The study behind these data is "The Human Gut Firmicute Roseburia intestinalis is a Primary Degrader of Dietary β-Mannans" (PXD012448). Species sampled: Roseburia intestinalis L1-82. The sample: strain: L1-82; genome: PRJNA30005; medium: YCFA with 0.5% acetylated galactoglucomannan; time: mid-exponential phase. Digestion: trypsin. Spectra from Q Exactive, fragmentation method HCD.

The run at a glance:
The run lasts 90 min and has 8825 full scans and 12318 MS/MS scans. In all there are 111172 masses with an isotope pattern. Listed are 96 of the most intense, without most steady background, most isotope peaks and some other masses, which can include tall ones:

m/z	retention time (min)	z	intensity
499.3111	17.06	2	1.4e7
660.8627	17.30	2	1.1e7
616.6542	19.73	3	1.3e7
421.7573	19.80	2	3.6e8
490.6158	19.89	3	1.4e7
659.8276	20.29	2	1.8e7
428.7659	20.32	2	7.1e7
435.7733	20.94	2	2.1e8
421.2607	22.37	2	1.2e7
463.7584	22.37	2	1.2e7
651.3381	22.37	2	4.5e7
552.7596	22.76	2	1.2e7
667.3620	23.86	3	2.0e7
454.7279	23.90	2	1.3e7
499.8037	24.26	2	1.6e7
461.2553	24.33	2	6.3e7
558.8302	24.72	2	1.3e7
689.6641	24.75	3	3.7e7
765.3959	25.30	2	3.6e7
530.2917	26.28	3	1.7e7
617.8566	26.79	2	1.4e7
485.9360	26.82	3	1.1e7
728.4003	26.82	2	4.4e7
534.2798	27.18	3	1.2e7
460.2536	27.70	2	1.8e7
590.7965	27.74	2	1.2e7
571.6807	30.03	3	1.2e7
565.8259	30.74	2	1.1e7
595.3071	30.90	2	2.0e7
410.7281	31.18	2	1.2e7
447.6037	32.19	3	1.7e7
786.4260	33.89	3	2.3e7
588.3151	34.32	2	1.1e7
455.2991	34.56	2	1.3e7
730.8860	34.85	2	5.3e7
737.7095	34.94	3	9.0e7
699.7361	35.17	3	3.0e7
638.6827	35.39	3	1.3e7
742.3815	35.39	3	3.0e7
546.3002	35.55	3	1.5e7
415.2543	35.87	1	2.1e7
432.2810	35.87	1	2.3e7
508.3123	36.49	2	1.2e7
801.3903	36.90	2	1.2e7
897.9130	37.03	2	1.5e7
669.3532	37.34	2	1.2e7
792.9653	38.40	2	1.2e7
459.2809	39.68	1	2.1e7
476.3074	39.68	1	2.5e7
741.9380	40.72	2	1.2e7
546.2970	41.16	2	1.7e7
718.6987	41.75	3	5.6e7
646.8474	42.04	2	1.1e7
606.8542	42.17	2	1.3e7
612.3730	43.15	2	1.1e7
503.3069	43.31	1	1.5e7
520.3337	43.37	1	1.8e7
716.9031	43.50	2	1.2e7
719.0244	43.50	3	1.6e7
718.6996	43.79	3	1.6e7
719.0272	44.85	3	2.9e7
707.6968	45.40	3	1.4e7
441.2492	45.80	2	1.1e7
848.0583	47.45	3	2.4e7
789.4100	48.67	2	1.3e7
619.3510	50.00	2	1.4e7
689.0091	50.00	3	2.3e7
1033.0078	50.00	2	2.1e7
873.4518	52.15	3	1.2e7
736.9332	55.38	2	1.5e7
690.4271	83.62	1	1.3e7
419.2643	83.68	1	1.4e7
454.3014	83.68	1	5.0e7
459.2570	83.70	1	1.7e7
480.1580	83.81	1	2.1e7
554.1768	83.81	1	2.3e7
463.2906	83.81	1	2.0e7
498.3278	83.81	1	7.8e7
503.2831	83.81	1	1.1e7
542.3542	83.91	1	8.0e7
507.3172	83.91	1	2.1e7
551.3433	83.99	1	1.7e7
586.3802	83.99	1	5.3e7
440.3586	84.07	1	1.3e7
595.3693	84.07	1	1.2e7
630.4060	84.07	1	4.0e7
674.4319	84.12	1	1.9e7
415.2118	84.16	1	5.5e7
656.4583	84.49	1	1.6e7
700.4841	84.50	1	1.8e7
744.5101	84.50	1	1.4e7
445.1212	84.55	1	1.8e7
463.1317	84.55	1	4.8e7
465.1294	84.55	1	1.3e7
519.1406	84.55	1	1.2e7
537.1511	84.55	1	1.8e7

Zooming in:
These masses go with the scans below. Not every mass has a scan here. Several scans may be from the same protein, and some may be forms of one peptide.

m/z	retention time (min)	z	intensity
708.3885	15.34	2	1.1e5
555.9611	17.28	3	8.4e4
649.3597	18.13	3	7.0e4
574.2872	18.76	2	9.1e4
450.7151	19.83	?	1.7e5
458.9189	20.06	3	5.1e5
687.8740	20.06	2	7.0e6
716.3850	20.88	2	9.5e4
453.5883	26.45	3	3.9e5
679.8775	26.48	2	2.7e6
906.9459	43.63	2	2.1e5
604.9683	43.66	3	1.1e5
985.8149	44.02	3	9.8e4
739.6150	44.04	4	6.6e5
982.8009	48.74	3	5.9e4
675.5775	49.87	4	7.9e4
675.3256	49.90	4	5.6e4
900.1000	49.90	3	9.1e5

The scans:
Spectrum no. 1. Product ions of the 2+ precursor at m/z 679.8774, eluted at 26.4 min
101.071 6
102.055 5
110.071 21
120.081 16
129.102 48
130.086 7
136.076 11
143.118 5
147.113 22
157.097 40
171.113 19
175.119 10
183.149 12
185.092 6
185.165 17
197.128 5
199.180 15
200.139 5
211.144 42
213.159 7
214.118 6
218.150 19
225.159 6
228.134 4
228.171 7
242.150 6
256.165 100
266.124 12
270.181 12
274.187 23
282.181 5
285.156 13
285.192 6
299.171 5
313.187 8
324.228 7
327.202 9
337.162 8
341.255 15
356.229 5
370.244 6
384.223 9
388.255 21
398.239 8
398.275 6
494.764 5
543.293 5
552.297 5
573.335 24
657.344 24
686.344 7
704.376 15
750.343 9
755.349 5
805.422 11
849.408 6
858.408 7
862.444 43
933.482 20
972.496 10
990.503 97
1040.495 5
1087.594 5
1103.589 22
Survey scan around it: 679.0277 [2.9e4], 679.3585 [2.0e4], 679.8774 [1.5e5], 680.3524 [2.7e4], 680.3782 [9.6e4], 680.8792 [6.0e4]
Annotation: y1 +K = 147.113, y2 +A = 218.150, y4 +GI = 388.255, y6 +GQ = 573.335, y7 +M = 704.376, y8 +T = 805.422, y9 +G = 862.444, y10 +A = 933.482, y11 +G = 990.503, y12 +I = 1103.589, y12++ = 552.297, b2 +VG = 157.097, b3 +V = 256.165, y1-NH3 = 130.086, y2-H2O = 200.139, y4-H2O = 370.244, y11-H2O = 972.496, y12-H2O++ = 543.293, a2 = 129.102, a3 = 228.171, internal IG-CO = 143.118, internal IG = 171.113, internal VI-CO = 185.165, internal VI = 213.159, internal IGA = 242.150, internal GVI = 270.181, internal QGI = 299.171, internal GVIG = 327.202, Q immonium = 101.071
Sequences that fit:
  VGVIGAGTMGQGIAK, probability 0.99
Protein: 3-hydroxybutyryl-CoA dehydrogenase (hbd, A0AAQ2UA55)

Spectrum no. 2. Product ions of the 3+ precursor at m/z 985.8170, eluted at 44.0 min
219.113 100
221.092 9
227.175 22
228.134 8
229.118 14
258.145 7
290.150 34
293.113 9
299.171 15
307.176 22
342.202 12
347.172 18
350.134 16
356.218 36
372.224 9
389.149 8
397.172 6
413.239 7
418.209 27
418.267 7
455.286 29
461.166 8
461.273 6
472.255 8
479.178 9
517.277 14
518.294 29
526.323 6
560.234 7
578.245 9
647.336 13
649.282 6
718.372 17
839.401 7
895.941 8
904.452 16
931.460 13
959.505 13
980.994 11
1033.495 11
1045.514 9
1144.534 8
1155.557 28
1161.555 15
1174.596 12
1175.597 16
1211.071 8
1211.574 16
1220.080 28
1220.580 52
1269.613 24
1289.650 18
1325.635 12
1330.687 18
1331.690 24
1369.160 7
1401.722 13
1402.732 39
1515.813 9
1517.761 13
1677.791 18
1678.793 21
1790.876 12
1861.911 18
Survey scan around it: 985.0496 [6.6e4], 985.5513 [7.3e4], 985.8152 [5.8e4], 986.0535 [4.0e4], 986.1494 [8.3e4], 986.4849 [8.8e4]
Annotation: y4 = 461.273, y5 +G = 518.294, y6 +E = 647.336, y7 +A = 718.372, y8 +W = 904.452, y9 +E = 1033.495, y10 +Q = 1161.555, y11 +K = 1289.650, y12 +I = 1402.732, y13 +D = 1517.761, y14 +C(+57.02) = 1677.791, y14++ = 839.401, y15 +L = 1790.876, y15++ = 895.941, y16 +A = 1861.911, y16++ = 931.460, y17++ +V = 980.994, y18++ +E = 1045.514, y20++ +GY = 1155.557, y21++ +E = 1220.080, y22++ +V = 1269.613, y24++ +AQ = 1369.160, b2 +AF = 219.113, b3 +A = 290.150, b4 +Q = 418.209, b5 +V = 517.277, y2-H2O = 258.145, y10-NH3 = 1144.534, y21-NH3++ = 1211.574, internal GY = 221.092, internal QV = 228.134, internal VE = 229.118, internal YE = 293.113, internal AQV = 299.171, internal FAQ = 347.172, internal EGY = 350.134, internal LC(+57.02)D = 389.149, internal EVAL = 413.239, internal EGYE = 479.178, y21++ isotope = 1220.580, y14 isotope = 1678.793
Sequences that fit:
  AFAQVEGYEVALC(+57.02)DIKQEWAEGGKEK, probability 0.99
Protein: 3-hydroxybutyryl-CoA dehydrogenase (hbd, A0AAQ2UA55)
Probably mixed in: LIEVIAGVNTPDETVSAIK (2+), giving b2 = 227.175, b3 = 356.218, y4 = 418.267, b4 = 455.286, y9 = 959.505, y11 = 1174.596, y13 = 1330.687, y14 = 1401.722

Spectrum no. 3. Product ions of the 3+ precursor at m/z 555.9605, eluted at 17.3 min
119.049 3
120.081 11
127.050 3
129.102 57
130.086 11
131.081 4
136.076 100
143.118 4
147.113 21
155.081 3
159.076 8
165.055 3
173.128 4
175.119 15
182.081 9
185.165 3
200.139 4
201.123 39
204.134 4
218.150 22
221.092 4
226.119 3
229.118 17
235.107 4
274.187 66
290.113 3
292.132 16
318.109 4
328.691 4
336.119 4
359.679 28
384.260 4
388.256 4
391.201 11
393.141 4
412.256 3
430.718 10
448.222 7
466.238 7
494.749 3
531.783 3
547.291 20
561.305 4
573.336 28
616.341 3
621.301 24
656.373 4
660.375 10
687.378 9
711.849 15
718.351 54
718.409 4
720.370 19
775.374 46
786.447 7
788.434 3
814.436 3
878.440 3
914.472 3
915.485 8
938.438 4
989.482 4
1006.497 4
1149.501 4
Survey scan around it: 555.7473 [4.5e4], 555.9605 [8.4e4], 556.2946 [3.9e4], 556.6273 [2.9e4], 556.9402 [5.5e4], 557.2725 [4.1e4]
Relative to scan 1, the neutral mass is about 307.12 Da heavier. Shared peaks include scan 1's y1, y2, y4 and y6.
Annotation: y1 +K = 147.113, y2 +A = 218.150, y4 +GI = 388.256, y6 +GQ = 573.336, y7 +M(+15.99) = 720.370, y9 +GT = 878.440, y11 +GA = 1006.497, b2 +M(+31.99)K = 292.132, b3 +V = 391.201, b4 +G = 448.222, b5 +V = 547.291, b6 +I = 660.375, b8 +GA = 788.434, y1-H2O = 129.102, y1-NH3 = 130.086, y2-H2O = 200.139, y2-NH3 = 201.123, y7-CH4SO = 656.373, y9-CH4SO = 814.436, y9-H2O++ = 430.718, y10-H2O++ = 466.238, y11-H2O++ = 494.749, internal KVGV = 384.260
Sequences that fit:
  M(+31.99)KVGVIGAGTM(+15.99)GQGIAK, probability 0.85
  anything else, probability 0.15
Protein: 3-hydroxybutyryl-CoA dehydrogenase (hbd, A0AAQ2UA55)

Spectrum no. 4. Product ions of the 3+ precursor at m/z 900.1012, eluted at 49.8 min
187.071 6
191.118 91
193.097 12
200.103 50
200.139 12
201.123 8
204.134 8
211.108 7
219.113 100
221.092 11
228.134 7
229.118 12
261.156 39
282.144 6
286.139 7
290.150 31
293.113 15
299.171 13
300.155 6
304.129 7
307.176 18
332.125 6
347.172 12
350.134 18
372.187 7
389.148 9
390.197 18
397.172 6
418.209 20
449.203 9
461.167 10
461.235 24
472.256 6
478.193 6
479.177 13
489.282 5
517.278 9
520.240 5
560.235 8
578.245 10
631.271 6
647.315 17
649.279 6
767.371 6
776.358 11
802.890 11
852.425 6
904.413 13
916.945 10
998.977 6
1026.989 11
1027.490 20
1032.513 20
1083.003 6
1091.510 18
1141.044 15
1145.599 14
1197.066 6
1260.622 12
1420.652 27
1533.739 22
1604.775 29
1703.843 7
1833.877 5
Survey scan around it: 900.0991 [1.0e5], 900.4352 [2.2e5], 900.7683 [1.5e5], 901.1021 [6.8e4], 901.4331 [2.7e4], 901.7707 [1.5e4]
Compared with scan 2, the neutral mass is about 257.15 Da lighter. Recurring here: scan 2's b2, b3, b4 and b5. Moved by the same mass: scan 2's y6 to 390.197 (y4 here), y7 to 461.235 (y5 here), y8 to 647.315 (y6 here), y9 to 776.358 (y7 here), y10 to 904.413 (y8 here).
Annotation: y2 +GK = 204.134, y3 +G = 261.156, y4 +E = 390.197, y5 +A = 461.235, y6 +W = 647.315, y7 +E = 776.358, y8 +Q = 904.413, y9 +K = 1032.513, y10 +I = 1145.599, y11 +D = 1260.622, y12 +C(+57.02) = 1420.652, y13 +L = 1533.739, y13++ = 767.371, y14 +A = 1604.775, y14++ = 802.890, y15 +V = 1703.843, y15++ = 852.425, y16++ +E = 916.945, y18++ +GY = 1026.989, y19++ +E = 1091.510, y20++ +V = 1141.044, b2 +AF = 219.113, b3 +A = 290.150, b4 +Q = 418.209, b5 +V = 517.278, y4-H2O = 372.187, y19-NH3++ = 1083.003, a2 = 191.118, a5 = 489.282, internal EG = 187.071, internal GY-CO = 193.097, internal AQ = 200.103, internal QV-CO = 200.139, internal VE-CO = 201.123, internal VE-H2O = 211.108, internal GY = 221.092, internal QV = 228.134, internal VE = 229.118, internal EVA-H2O = 282.144, internal VEG = 286.139, internal YE = 293.113, internal AQV = 299.171, internal EVA = 300.155, internal EGY-H2O = 332.125, internal FAQ = 347.172, internal EGY = 350.134, internal LC(+57.02)D = 389.148, internal VEGY = 449.203, internal EGYE = 479.177, y18++ isotope = 1027.490
Sequences that fit:
  AFAQVEGYEVALC(+57.02)DIKQEWAEGGK, probability 0.99
Protein: 3-hydroxybutyryl-CoA dehydrogenase (hbd, A0AAQ2UA55)

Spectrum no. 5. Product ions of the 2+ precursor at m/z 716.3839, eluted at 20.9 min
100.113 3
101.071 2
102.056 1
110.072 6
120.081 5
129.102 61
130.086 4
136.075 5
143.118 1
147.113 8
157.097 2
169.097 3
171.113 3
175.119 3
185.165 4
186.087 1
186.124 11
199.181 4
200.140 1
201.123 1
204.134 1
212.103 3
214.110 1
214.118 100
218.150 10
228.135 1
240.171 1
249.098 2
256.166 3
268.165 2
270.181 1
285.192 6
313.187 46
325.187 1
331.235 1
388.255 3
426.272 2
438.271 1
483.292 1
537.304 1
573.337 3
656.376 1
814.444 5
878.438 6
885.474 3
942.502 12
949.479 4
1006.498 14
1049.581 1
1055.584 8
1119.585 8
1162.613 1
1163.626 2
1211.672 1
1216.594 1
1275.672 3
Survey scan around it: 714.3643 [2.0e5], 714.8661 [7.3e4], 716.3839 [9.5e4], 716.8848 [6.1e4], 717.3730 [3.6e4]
Against scan 1, this peptide measures about 73.01 Da heavier. Recurring here: scan 1's y1, y2, y4 and y6. Shifted by that mass: that scan's y8 to 878.438 (y9 here), y10 to 1006.498 (y11 here).
Annotation: y1 +K = 147.113, y2 +A = 218.150, y3 +I = 331.235, y4 +G = 388.255, y6 +GQ = 573.337, y9 +GTM(+15.99) = 878.438, y10 +A = 949.479, y11 +G = 1006.498, y12 +I = 1119.585, y14 +GV = 1275.672, b1 +(+57.02)-V = 157.097, b2 +G = 214.118, b3 +V = 313.187, b4 +I = 426.272, b5 +G = 483.292, y1-NH3 = 130.086, y2-H2O = 200.140, y2-NH3 = 201.123, y7-CH4SO = 656.376, y9-CH4SO = 814.444, y10-CH4SO = 885.474, y11-CH4SO = 942.502, y12-CH4SO = 1055.584, y14-CH4SO = 1211.672, a1 = 129.102, a2 = 186.124, a3 = 285.192, internal IG-CO = 143.118, internal IG = 171.113, internal GQ = 186.087, internal GVI = 270.181, Q immonium = 101.071
Sequences that fit:
  (+57.02)-VGVIGAGTM(+15.99)GQGIAK, probability 0.90
Protein: 3-hydroxybutyryl-CoA dehydrogenase (hbd, A0AAQ2UA55)

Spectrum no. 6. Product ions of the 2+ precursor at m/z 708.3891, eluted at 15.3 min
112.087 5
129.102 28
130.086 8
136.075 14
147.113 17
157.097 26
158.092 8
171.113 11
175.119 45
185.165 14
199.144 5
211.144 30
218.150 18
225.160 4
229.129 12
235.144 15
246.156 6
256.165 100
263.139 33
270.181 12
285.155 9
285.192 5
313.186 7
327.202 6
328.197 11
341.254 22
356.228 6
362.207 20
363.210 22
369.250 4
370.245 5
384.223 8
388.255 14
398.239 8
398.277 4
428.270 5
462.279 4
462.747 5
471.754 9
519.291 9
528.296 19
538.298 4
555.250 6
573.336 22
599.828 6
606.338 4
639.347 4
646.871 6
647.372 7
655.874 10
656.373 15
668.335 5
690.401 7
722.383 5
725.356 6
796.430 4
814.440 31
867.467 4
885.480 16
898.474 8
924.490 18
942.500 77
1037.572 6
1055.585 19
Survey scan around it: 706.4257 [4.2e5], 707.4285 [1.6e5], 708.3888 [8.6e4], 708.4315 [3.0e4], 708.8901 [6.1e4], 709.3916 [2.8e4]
Annotation: -
Sequences that fit: not identified

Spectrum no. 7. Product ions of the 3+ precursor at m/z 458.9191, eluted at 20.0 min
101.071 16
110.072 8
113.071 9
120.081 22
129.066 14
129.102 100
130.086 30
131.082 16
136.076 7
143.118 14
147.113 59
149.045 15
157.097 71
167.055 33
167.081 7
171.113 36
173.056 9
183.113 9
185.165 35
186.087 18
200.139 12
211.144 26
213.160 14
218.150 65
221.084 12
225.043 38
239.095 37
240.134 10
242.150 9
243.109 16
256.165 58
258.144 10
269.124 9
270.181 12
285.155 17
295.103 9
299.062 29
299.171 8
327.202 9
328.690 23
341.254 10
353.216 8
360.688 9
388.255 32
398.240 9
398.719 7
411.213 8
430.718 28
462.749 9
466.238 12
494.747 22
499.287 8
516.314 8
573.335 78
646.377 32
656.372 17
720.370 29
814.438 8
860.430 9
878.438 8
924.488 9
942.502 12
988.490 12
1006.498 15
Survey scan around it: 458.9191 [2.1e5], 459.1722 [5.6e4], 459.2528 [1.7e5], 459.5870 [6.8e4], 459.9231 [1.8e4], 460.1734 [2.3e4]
Relative to scan 5, this peptide measures about 57.02 Da lighter. Recurring here: scan 5's y1, y2, y4, y6, y9 and y11. Moved by the same mass: scan 5's b2 to 157.097, b3 to 256.165.
Annotation: y1 +K = 147.113, y2 +A = 218.150, y4 +GI = 388.255, y5 +Q = 516.314, y6 +G = 573.335, y7 +M(+15.99) = 720.370, y7++ = 360.688, y8++ +T = 411.213, y9 +G = 878.438, y11 +GA = 1006.498, b2 +VG = 157.097, b3 +V = 256.165, y1-NH3 = 130.086, y2-H2O = 200.139, y5-NH3 = 499.287, y7-CH4SO = 656.372, y7-CH4SO++ = 328.690, y9-CH4SO = 814.438, y9-H2O = 860.430, y9-H2O++ = 430.718, y10-H2O++ = 466.238, y11-CH4SO = 942.502, y11-H2O = 988.490, y11-H2O++ = 494.747, a2 = 129.102, internal GA = 129.066, internal IG-CO = 143.118, internal IG = 171.113, internal VI-CO = 185.165, internal GQ = 186.087, internal VI = 213.160, internal IGA = 242.150, internal GQG = 243.109, internal GVI = 270.181, internal QGI = 299.171, internal GVIG = 327.202, Q immonium = 101.071
Sequences that fit:
  VGVIGAGTM(+15.99)GQGIAK, probability 0.99
Protein: 3-hydroxybutyryl-CoA dehydrogenase (hbd, A0AAQ2UA55)

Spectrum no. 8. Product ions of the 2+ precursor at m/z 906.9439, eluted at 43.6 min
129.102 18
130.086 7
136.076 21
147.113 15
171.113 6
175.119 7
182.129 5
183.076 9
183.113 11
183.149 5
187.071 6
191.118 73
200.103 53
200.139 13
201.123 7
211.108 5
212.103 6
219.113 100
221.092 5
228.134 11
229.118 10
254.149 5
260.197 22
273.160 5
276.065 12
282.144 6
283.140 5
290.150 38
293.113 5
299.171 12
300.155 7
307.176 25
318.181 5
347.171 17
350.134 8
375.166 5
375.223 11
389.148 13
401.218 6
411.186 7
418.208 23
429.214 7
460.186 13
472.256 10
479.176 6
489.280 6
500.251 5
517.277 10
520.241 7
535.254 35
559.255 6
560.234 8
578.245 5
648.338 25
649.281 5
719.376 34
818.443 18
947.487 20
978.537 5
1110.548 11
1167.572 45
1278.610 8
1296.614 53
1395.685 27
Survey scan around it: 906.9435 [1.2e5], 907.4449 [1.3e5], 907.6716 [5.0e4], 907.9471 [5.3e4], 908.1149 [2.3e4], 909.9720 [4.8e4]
Against scan 4, this peptide measures about 885.41 Da lighter. Shared peaks include scan 4's b2, b3, b4 and b5. Shifted by that mass: scan 4's y10 to 260.197 (y2 here), y11 to 375.223 (y3 here), y12 to 535.254 (y4 here), y13 to 648.338 (y5 here), y14 to 719.376 (y6 here).
Annotation: y1 +K = 147.113, y2 +I = 260.197, y3 +D = 375.223, y4 +C(+57.02) = 535.254, y5 +L = 648.338, y6 +A = 719.376, y7 +V = 818.443, y8 +E = 947.487, y9 +Y = 1110.548, y10 +G = 1167.572, y11 +E = 1296.614, y12 +V = 1395.685, b2 +AF = 219.113, b3 +A = 290.150, b4 +Q = 418.208, b5 +V = 517.277, y1-H2O = 129.102, y1-NH3 = 130.086, y11-H2O = 1278.610, b5-NH3 = 500.251, a2 = 191.118, a5 = 489.280, internal VA = 171.113, internal EG = 187.071, internal AQ = 200.103, internal QV-CO = 200.139, internal VE-CO = 201.123, internal VE-H2O = 211.108, internal GY = 221.092, internal QV = 228.134, internal VE = 229.118, internal C(+57.02)D = 276.065, internal EVA-H2O = 282.144, internal YE = 293.113, internal AQV = 299.171, internal EVA = 300.155, internal FAQ = 347.171, internal EGY = 350.134, internal LC(+57.02)D = 389.148, internal ALC(+57.02)D = 460.186, internal EGYE = 479.176, Y immonium = 136.076
Sequences that fit:
  AFAQVEGYEVALC(+57.02)DIK, probability 0.99
Protein: 3-hydroxybutyryl-CoA dehydrogenase (hbd, A0AAQ2UA55)

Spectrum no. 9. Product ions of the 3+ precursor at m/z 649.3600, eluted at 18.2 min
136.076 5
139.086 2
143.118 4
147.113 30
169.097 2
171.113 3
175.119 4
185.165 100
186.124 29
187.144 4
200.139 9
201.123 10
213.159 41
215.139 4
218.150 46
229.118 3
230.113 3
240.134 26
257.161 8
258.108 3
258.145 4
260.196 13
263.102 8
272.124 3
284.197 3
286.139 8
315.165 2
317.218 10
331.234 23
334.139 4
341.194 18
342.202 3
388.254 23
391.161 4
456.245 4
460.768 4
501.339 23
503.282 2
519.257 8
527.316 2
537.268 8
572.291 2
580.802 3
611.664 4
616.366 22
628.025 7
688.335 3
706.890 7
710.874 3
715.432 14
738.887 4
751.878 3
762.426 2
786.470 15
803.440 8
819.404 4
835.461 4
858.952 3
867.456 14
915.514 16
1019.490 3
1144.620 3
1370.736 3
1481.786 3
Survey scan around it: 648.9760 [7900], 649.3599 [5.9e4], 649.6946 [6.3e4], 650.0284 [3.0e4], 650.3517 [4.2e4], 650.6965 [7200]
Annotation: y1 +K = 147.113, y2 +A = 218.150, y3 +L = 331.234, y5 +GI = 501.339, y6 +D = 616.366, y7 +V = 715.432, y8 +A = 786.470, y9 +E = 915.514, y11 +TQ = 1144.620, y14++ +GKM(+15.99) = 738.887, y16++ +EK = 867.456, y17+++ +V = 611.664, b2 +LV = 213.159, b3 +E = 342.202, b5 +KG = 527.316, b10++ = 580.802, b14++ = 751.878, y2-H2O = 200.139, y2-NH3 = 201.123, y14-CH4SO++ = 706.890, y16-CH4SO++ = 835.461, y16-NH3++ = 858.952, b10-NH3++ = 572.291, a2 = 185.165, precursor-CH4SO+++ = 628.025, internal AV-CO = 143.118, internal AV = 171.113, internal KG = 186.124, internal VE = 229.118, internal TQ = 230.113, internal EK-H2O = 240.134, internal QE = 258.108, internal EK = 258.145, internal VDG = 272.124, internal GIL = 284.197, internal AVD = 286.139, internal EKG = 315.165
Sequences that fit:
  LVEKGKM(+15.99)TQEAVDGILAK, probability 0.99
Protein: 3-hydroxybutyryl-CoA dehydrogenase (hbd, A0AAQ2UA55)

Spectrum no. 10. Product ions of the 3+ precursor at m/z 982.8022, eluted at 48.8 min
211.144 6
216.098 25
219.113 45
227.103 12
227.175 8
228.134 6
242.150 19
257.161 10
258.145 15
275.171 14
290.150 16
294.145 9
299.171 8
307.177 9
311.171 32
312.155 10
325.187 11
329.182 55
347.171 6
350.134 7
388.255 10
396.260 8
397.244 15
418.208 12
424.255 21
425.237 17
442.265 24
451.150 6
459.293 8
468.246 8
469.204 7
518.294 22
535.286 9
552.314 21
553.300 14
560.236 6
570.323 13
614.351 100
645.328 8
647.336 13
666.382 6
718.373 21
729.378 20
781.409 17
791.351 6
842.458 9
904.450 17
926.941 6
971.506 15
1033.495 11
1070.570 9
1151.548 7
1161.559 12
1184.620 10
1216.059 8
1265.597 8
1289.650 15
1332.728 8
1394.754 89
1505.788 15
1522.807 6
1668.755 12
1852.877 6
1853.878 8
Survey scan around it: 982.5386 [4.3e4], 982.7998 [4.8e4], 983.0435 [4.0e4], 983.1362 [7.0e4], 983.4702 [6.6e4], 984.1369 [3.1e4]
Annotation: y5 = 518.294, y6 +E = 647.336, y7 +A = 718.373, y8 +W = 904.450, y9 +E = 1033.495, y10 +Q = 1161.559, y11 +K = 1289.650, y11++ = 645.328, y14 +C(+47.98)DI = 1668.755, y16 +AL = 1852.877, y16++ = 926.941, b2 +AF = 219.113, b3 +A = 290.150, b4 +Q = 418.208, y2-H2O = 258.145, internal AQV = 299.171, internal FAQ = 347.171, internal EGY = 350.134, internal ALC(+47.98)D = 451.150, y16 isotope = 1853.878
Sequences that fit:
  AFAQVEGYEVALC(+47.98)DIKQEWAEGGKEK, probability 0.40
  anything else, probability 0.60
Protein: 3-hydroxybutyryl-CoA dehydrogenase (hbd, A0AAQ2UA55), if the peptide is right

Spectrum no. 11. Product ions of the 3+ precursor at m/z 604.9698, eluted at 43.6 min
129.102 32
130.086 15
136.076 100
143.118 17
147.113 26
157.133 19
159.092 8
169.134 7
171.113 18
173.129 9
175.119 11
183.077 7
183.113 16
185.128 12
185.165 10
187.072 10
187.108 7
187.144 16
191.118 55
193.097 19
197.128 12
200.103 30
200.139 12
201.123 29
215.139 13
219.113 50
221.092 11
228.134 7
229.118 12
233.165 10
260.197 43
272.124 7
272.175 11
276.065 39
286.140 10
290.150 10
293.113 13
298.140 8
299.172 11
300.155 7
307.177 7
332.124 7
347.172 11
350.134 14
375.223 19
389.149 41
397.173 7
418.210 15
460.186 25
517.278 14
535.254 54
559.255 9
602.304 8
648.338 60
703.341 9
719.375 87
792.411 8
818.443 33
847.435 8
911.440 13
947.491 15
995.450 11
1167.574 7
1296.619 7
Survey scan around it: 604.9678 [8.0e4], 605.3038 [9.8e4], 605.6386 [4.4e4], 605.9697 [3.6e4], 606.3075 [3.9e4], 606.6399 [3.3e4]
Same neutral mass as scan 8, in a different charge state and at about the same time. Shared peaks include that scan's y3, y4, y5, y6, y7, y8, y10 and y11.
Annotation: y1 +K = 147.113, y2 +I = 260.197, y3 +D = 375.223, y4 +C(+57.02) = 535.254, y5 +L = 648.338, y6 +A = 719.375, y7 +V = 818.443, y8 +E = 947.491, y10 +GY = 1167.574, y11 +E = 1296.619, b2 +AF = 219.113, b3 +A = 290.150, b4 +Q = 418.210, b5 +V = 517.278, b7 +EG = 703.341, b9 +YE = 995.450, y1-H2O = 129.102, y1-NH3 = 130.086, a2 = 191.118, internal VA-CO = 143.118, internal AL-CO = 157.133, internal VA = 171.113, internal AL = 185.128, internal EG = 187.072, internal GY-CO = 193.097, internal AQ = 200.103, internal QV-CO = 200.139, internal VE-CO = 201.123, internal GY = 221.092, internal QV = 228.134, internal VE = 229.118, internal C(+57.02)D = 276.065, internal VEG = 286.140, internal YE = 293.113, internal AQV = 299.172, internal EVA = 300.155, internal EGY-H2O = 332.124, internal FAQ = 347.172, internal EGY = 350.134, internal LC(+57.02)D = 389.149, internal ALC(+57.02)D = 460.186, Y immonium = 136.076
Sequences that fit:
  AFAQVEGYEVALC(+57.02)DIK, probability 0.99
Protein: 3-hydroxybutyryl-CoA dehydrogenase (hbd, A0AAQ2UA55)

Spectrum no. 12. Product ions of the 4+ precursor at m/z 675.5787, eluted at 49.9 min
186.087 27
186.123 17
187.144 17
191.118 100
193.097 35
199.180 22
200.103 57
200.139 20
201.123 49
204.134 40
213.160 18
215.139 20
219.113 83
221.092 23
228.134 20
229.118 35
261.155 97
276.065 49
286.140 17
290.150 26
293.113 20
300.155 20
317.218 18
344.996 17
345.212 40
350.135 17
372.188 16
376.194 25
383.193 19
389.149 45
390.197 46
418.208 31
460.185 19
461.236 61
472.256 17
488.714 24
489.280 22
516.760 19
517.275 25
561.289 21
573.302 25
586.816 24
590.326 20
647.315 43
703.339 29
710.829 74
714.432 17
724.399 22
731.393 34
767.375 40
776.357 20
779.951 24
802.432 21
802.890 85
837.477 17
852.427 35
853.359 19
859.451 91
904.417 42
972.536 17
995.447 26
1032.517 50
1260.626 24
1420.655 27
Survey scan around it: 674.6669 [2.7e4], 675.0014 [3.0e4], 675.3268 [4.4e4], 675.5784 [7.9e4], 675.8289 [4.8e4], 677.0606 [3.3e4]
Annotation: y2 +GK = 204.134, y3 +G = 261.155, y4 +E = 390.197, y5 +A = 461.236, y6 +W = 647.315, y7 +E = 776.357, y8 +Q = 904.417, y9 +K = 1032.517, y9++ = 516.760, y10++ +I = 573.302, y11 +D = 1260.626, y12 +C(+57.02) = 1420.655, y12++ = 710.829, y13++ +L = 767.375, y14++ +A = 802.890, y15++ +V = 852.427, b2 +AF = 219.113, b3 +A = 290.150, b4 +Q = 418.208, b5 +V = 517.275, b7 +EG = 703.339, b9 +YE = 995.447, y2-H2O = 186.123, y4-H2O = 372.188, a2 = 191.118, a5 = 489.280, internal GY-CO = 193.097, internal AQ = 200.103, internal QV-CO = 200.139, internal VE-CO = 201.123, internal GY = 221.092, internal QV = 228.134, internal VE = 229.118, internal C(+57.02)D = 276.065, internal VEG = 286.140, internal YE = 293.113, internal EVA = 300.155, internal EGY = 350.135, internal LC(+57.02)D = 389.149, internal ALC(+57.02)D = 460.185
Sequences that fit:
  AFAQVEGYEVALC(+57.02)DIKQEWAEGGK picked at isotope +1, probability 0.99
Protein: 3-hydroxybutyryl-CoA dehydrogenase (hbd, A0AAQ2UA55)

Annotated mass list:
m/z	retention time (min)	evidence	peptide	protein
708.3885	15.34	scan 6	unknown	-
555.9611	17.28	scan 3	M(+31.99)KVGVIGAGTM(+15.99)GQGIAK	hbd
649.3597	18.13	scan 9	LVEKGKM(+15.99)TQEAVDGILAK	hbd
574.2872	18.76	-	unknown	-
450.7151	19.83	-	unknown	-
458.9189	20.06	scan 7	VGVIGAGTM(+15.99)GQGIAK	hbd
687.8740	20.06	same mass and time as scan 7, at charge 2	VGVIGAGTM(+15.99)GQGIAK	hbd
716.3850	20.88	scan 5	(+57.02)-VGVIGAGTM(+15.99)GQGIAK	hbd
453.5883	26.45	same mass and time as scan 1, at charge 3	VGVIGAGTMGQGIAK	hbd
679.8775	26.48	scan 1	VGVIGAGTMGQGIAK	hbd
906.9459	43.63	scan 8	AFAQVEGYEVALC(+57.02)DIK	hbd
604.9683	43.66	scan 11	AFAQVEGYEVALC(+57.02)DIK	hbd
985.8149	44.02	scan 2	AFAQVEGYEVALC(+57.02)DIKQEWAEGGKEK	hbd
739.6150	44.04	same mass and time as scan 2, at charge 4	AFAQVEGYEVALC(+57.02)DIKQEWAEGGKEK	hbd
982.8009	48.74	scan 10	AFAQVEGYEVALC(+47.98)DIKQEWAEGGKEK (only a guess)	hbd, if the peptide is right
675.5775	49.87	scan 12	AFAQVEGYEVALC(+57.02)DIKQEWAEGGK picked at isotope +1	hbd
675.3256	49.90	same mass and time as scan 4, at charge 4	AFAQVEGYEVALC(+57.02)DIKQEWAEGGK	hbd
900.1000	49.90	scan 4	AFAQVEGYEVALC(+57.02)DIKQEWAEGGK	hbd

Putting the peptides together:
- Scans 1, 2, 3, 4, 5, 7, 8, 9, 11 and 12: 6 peptides of 3-hydroxybutyryl-CoA dehydrogenase (hbd, A0AAQ2UA55). These scans cover residues 1-43 and 51-68 of its 290 residues. Scan 10 may belong here too.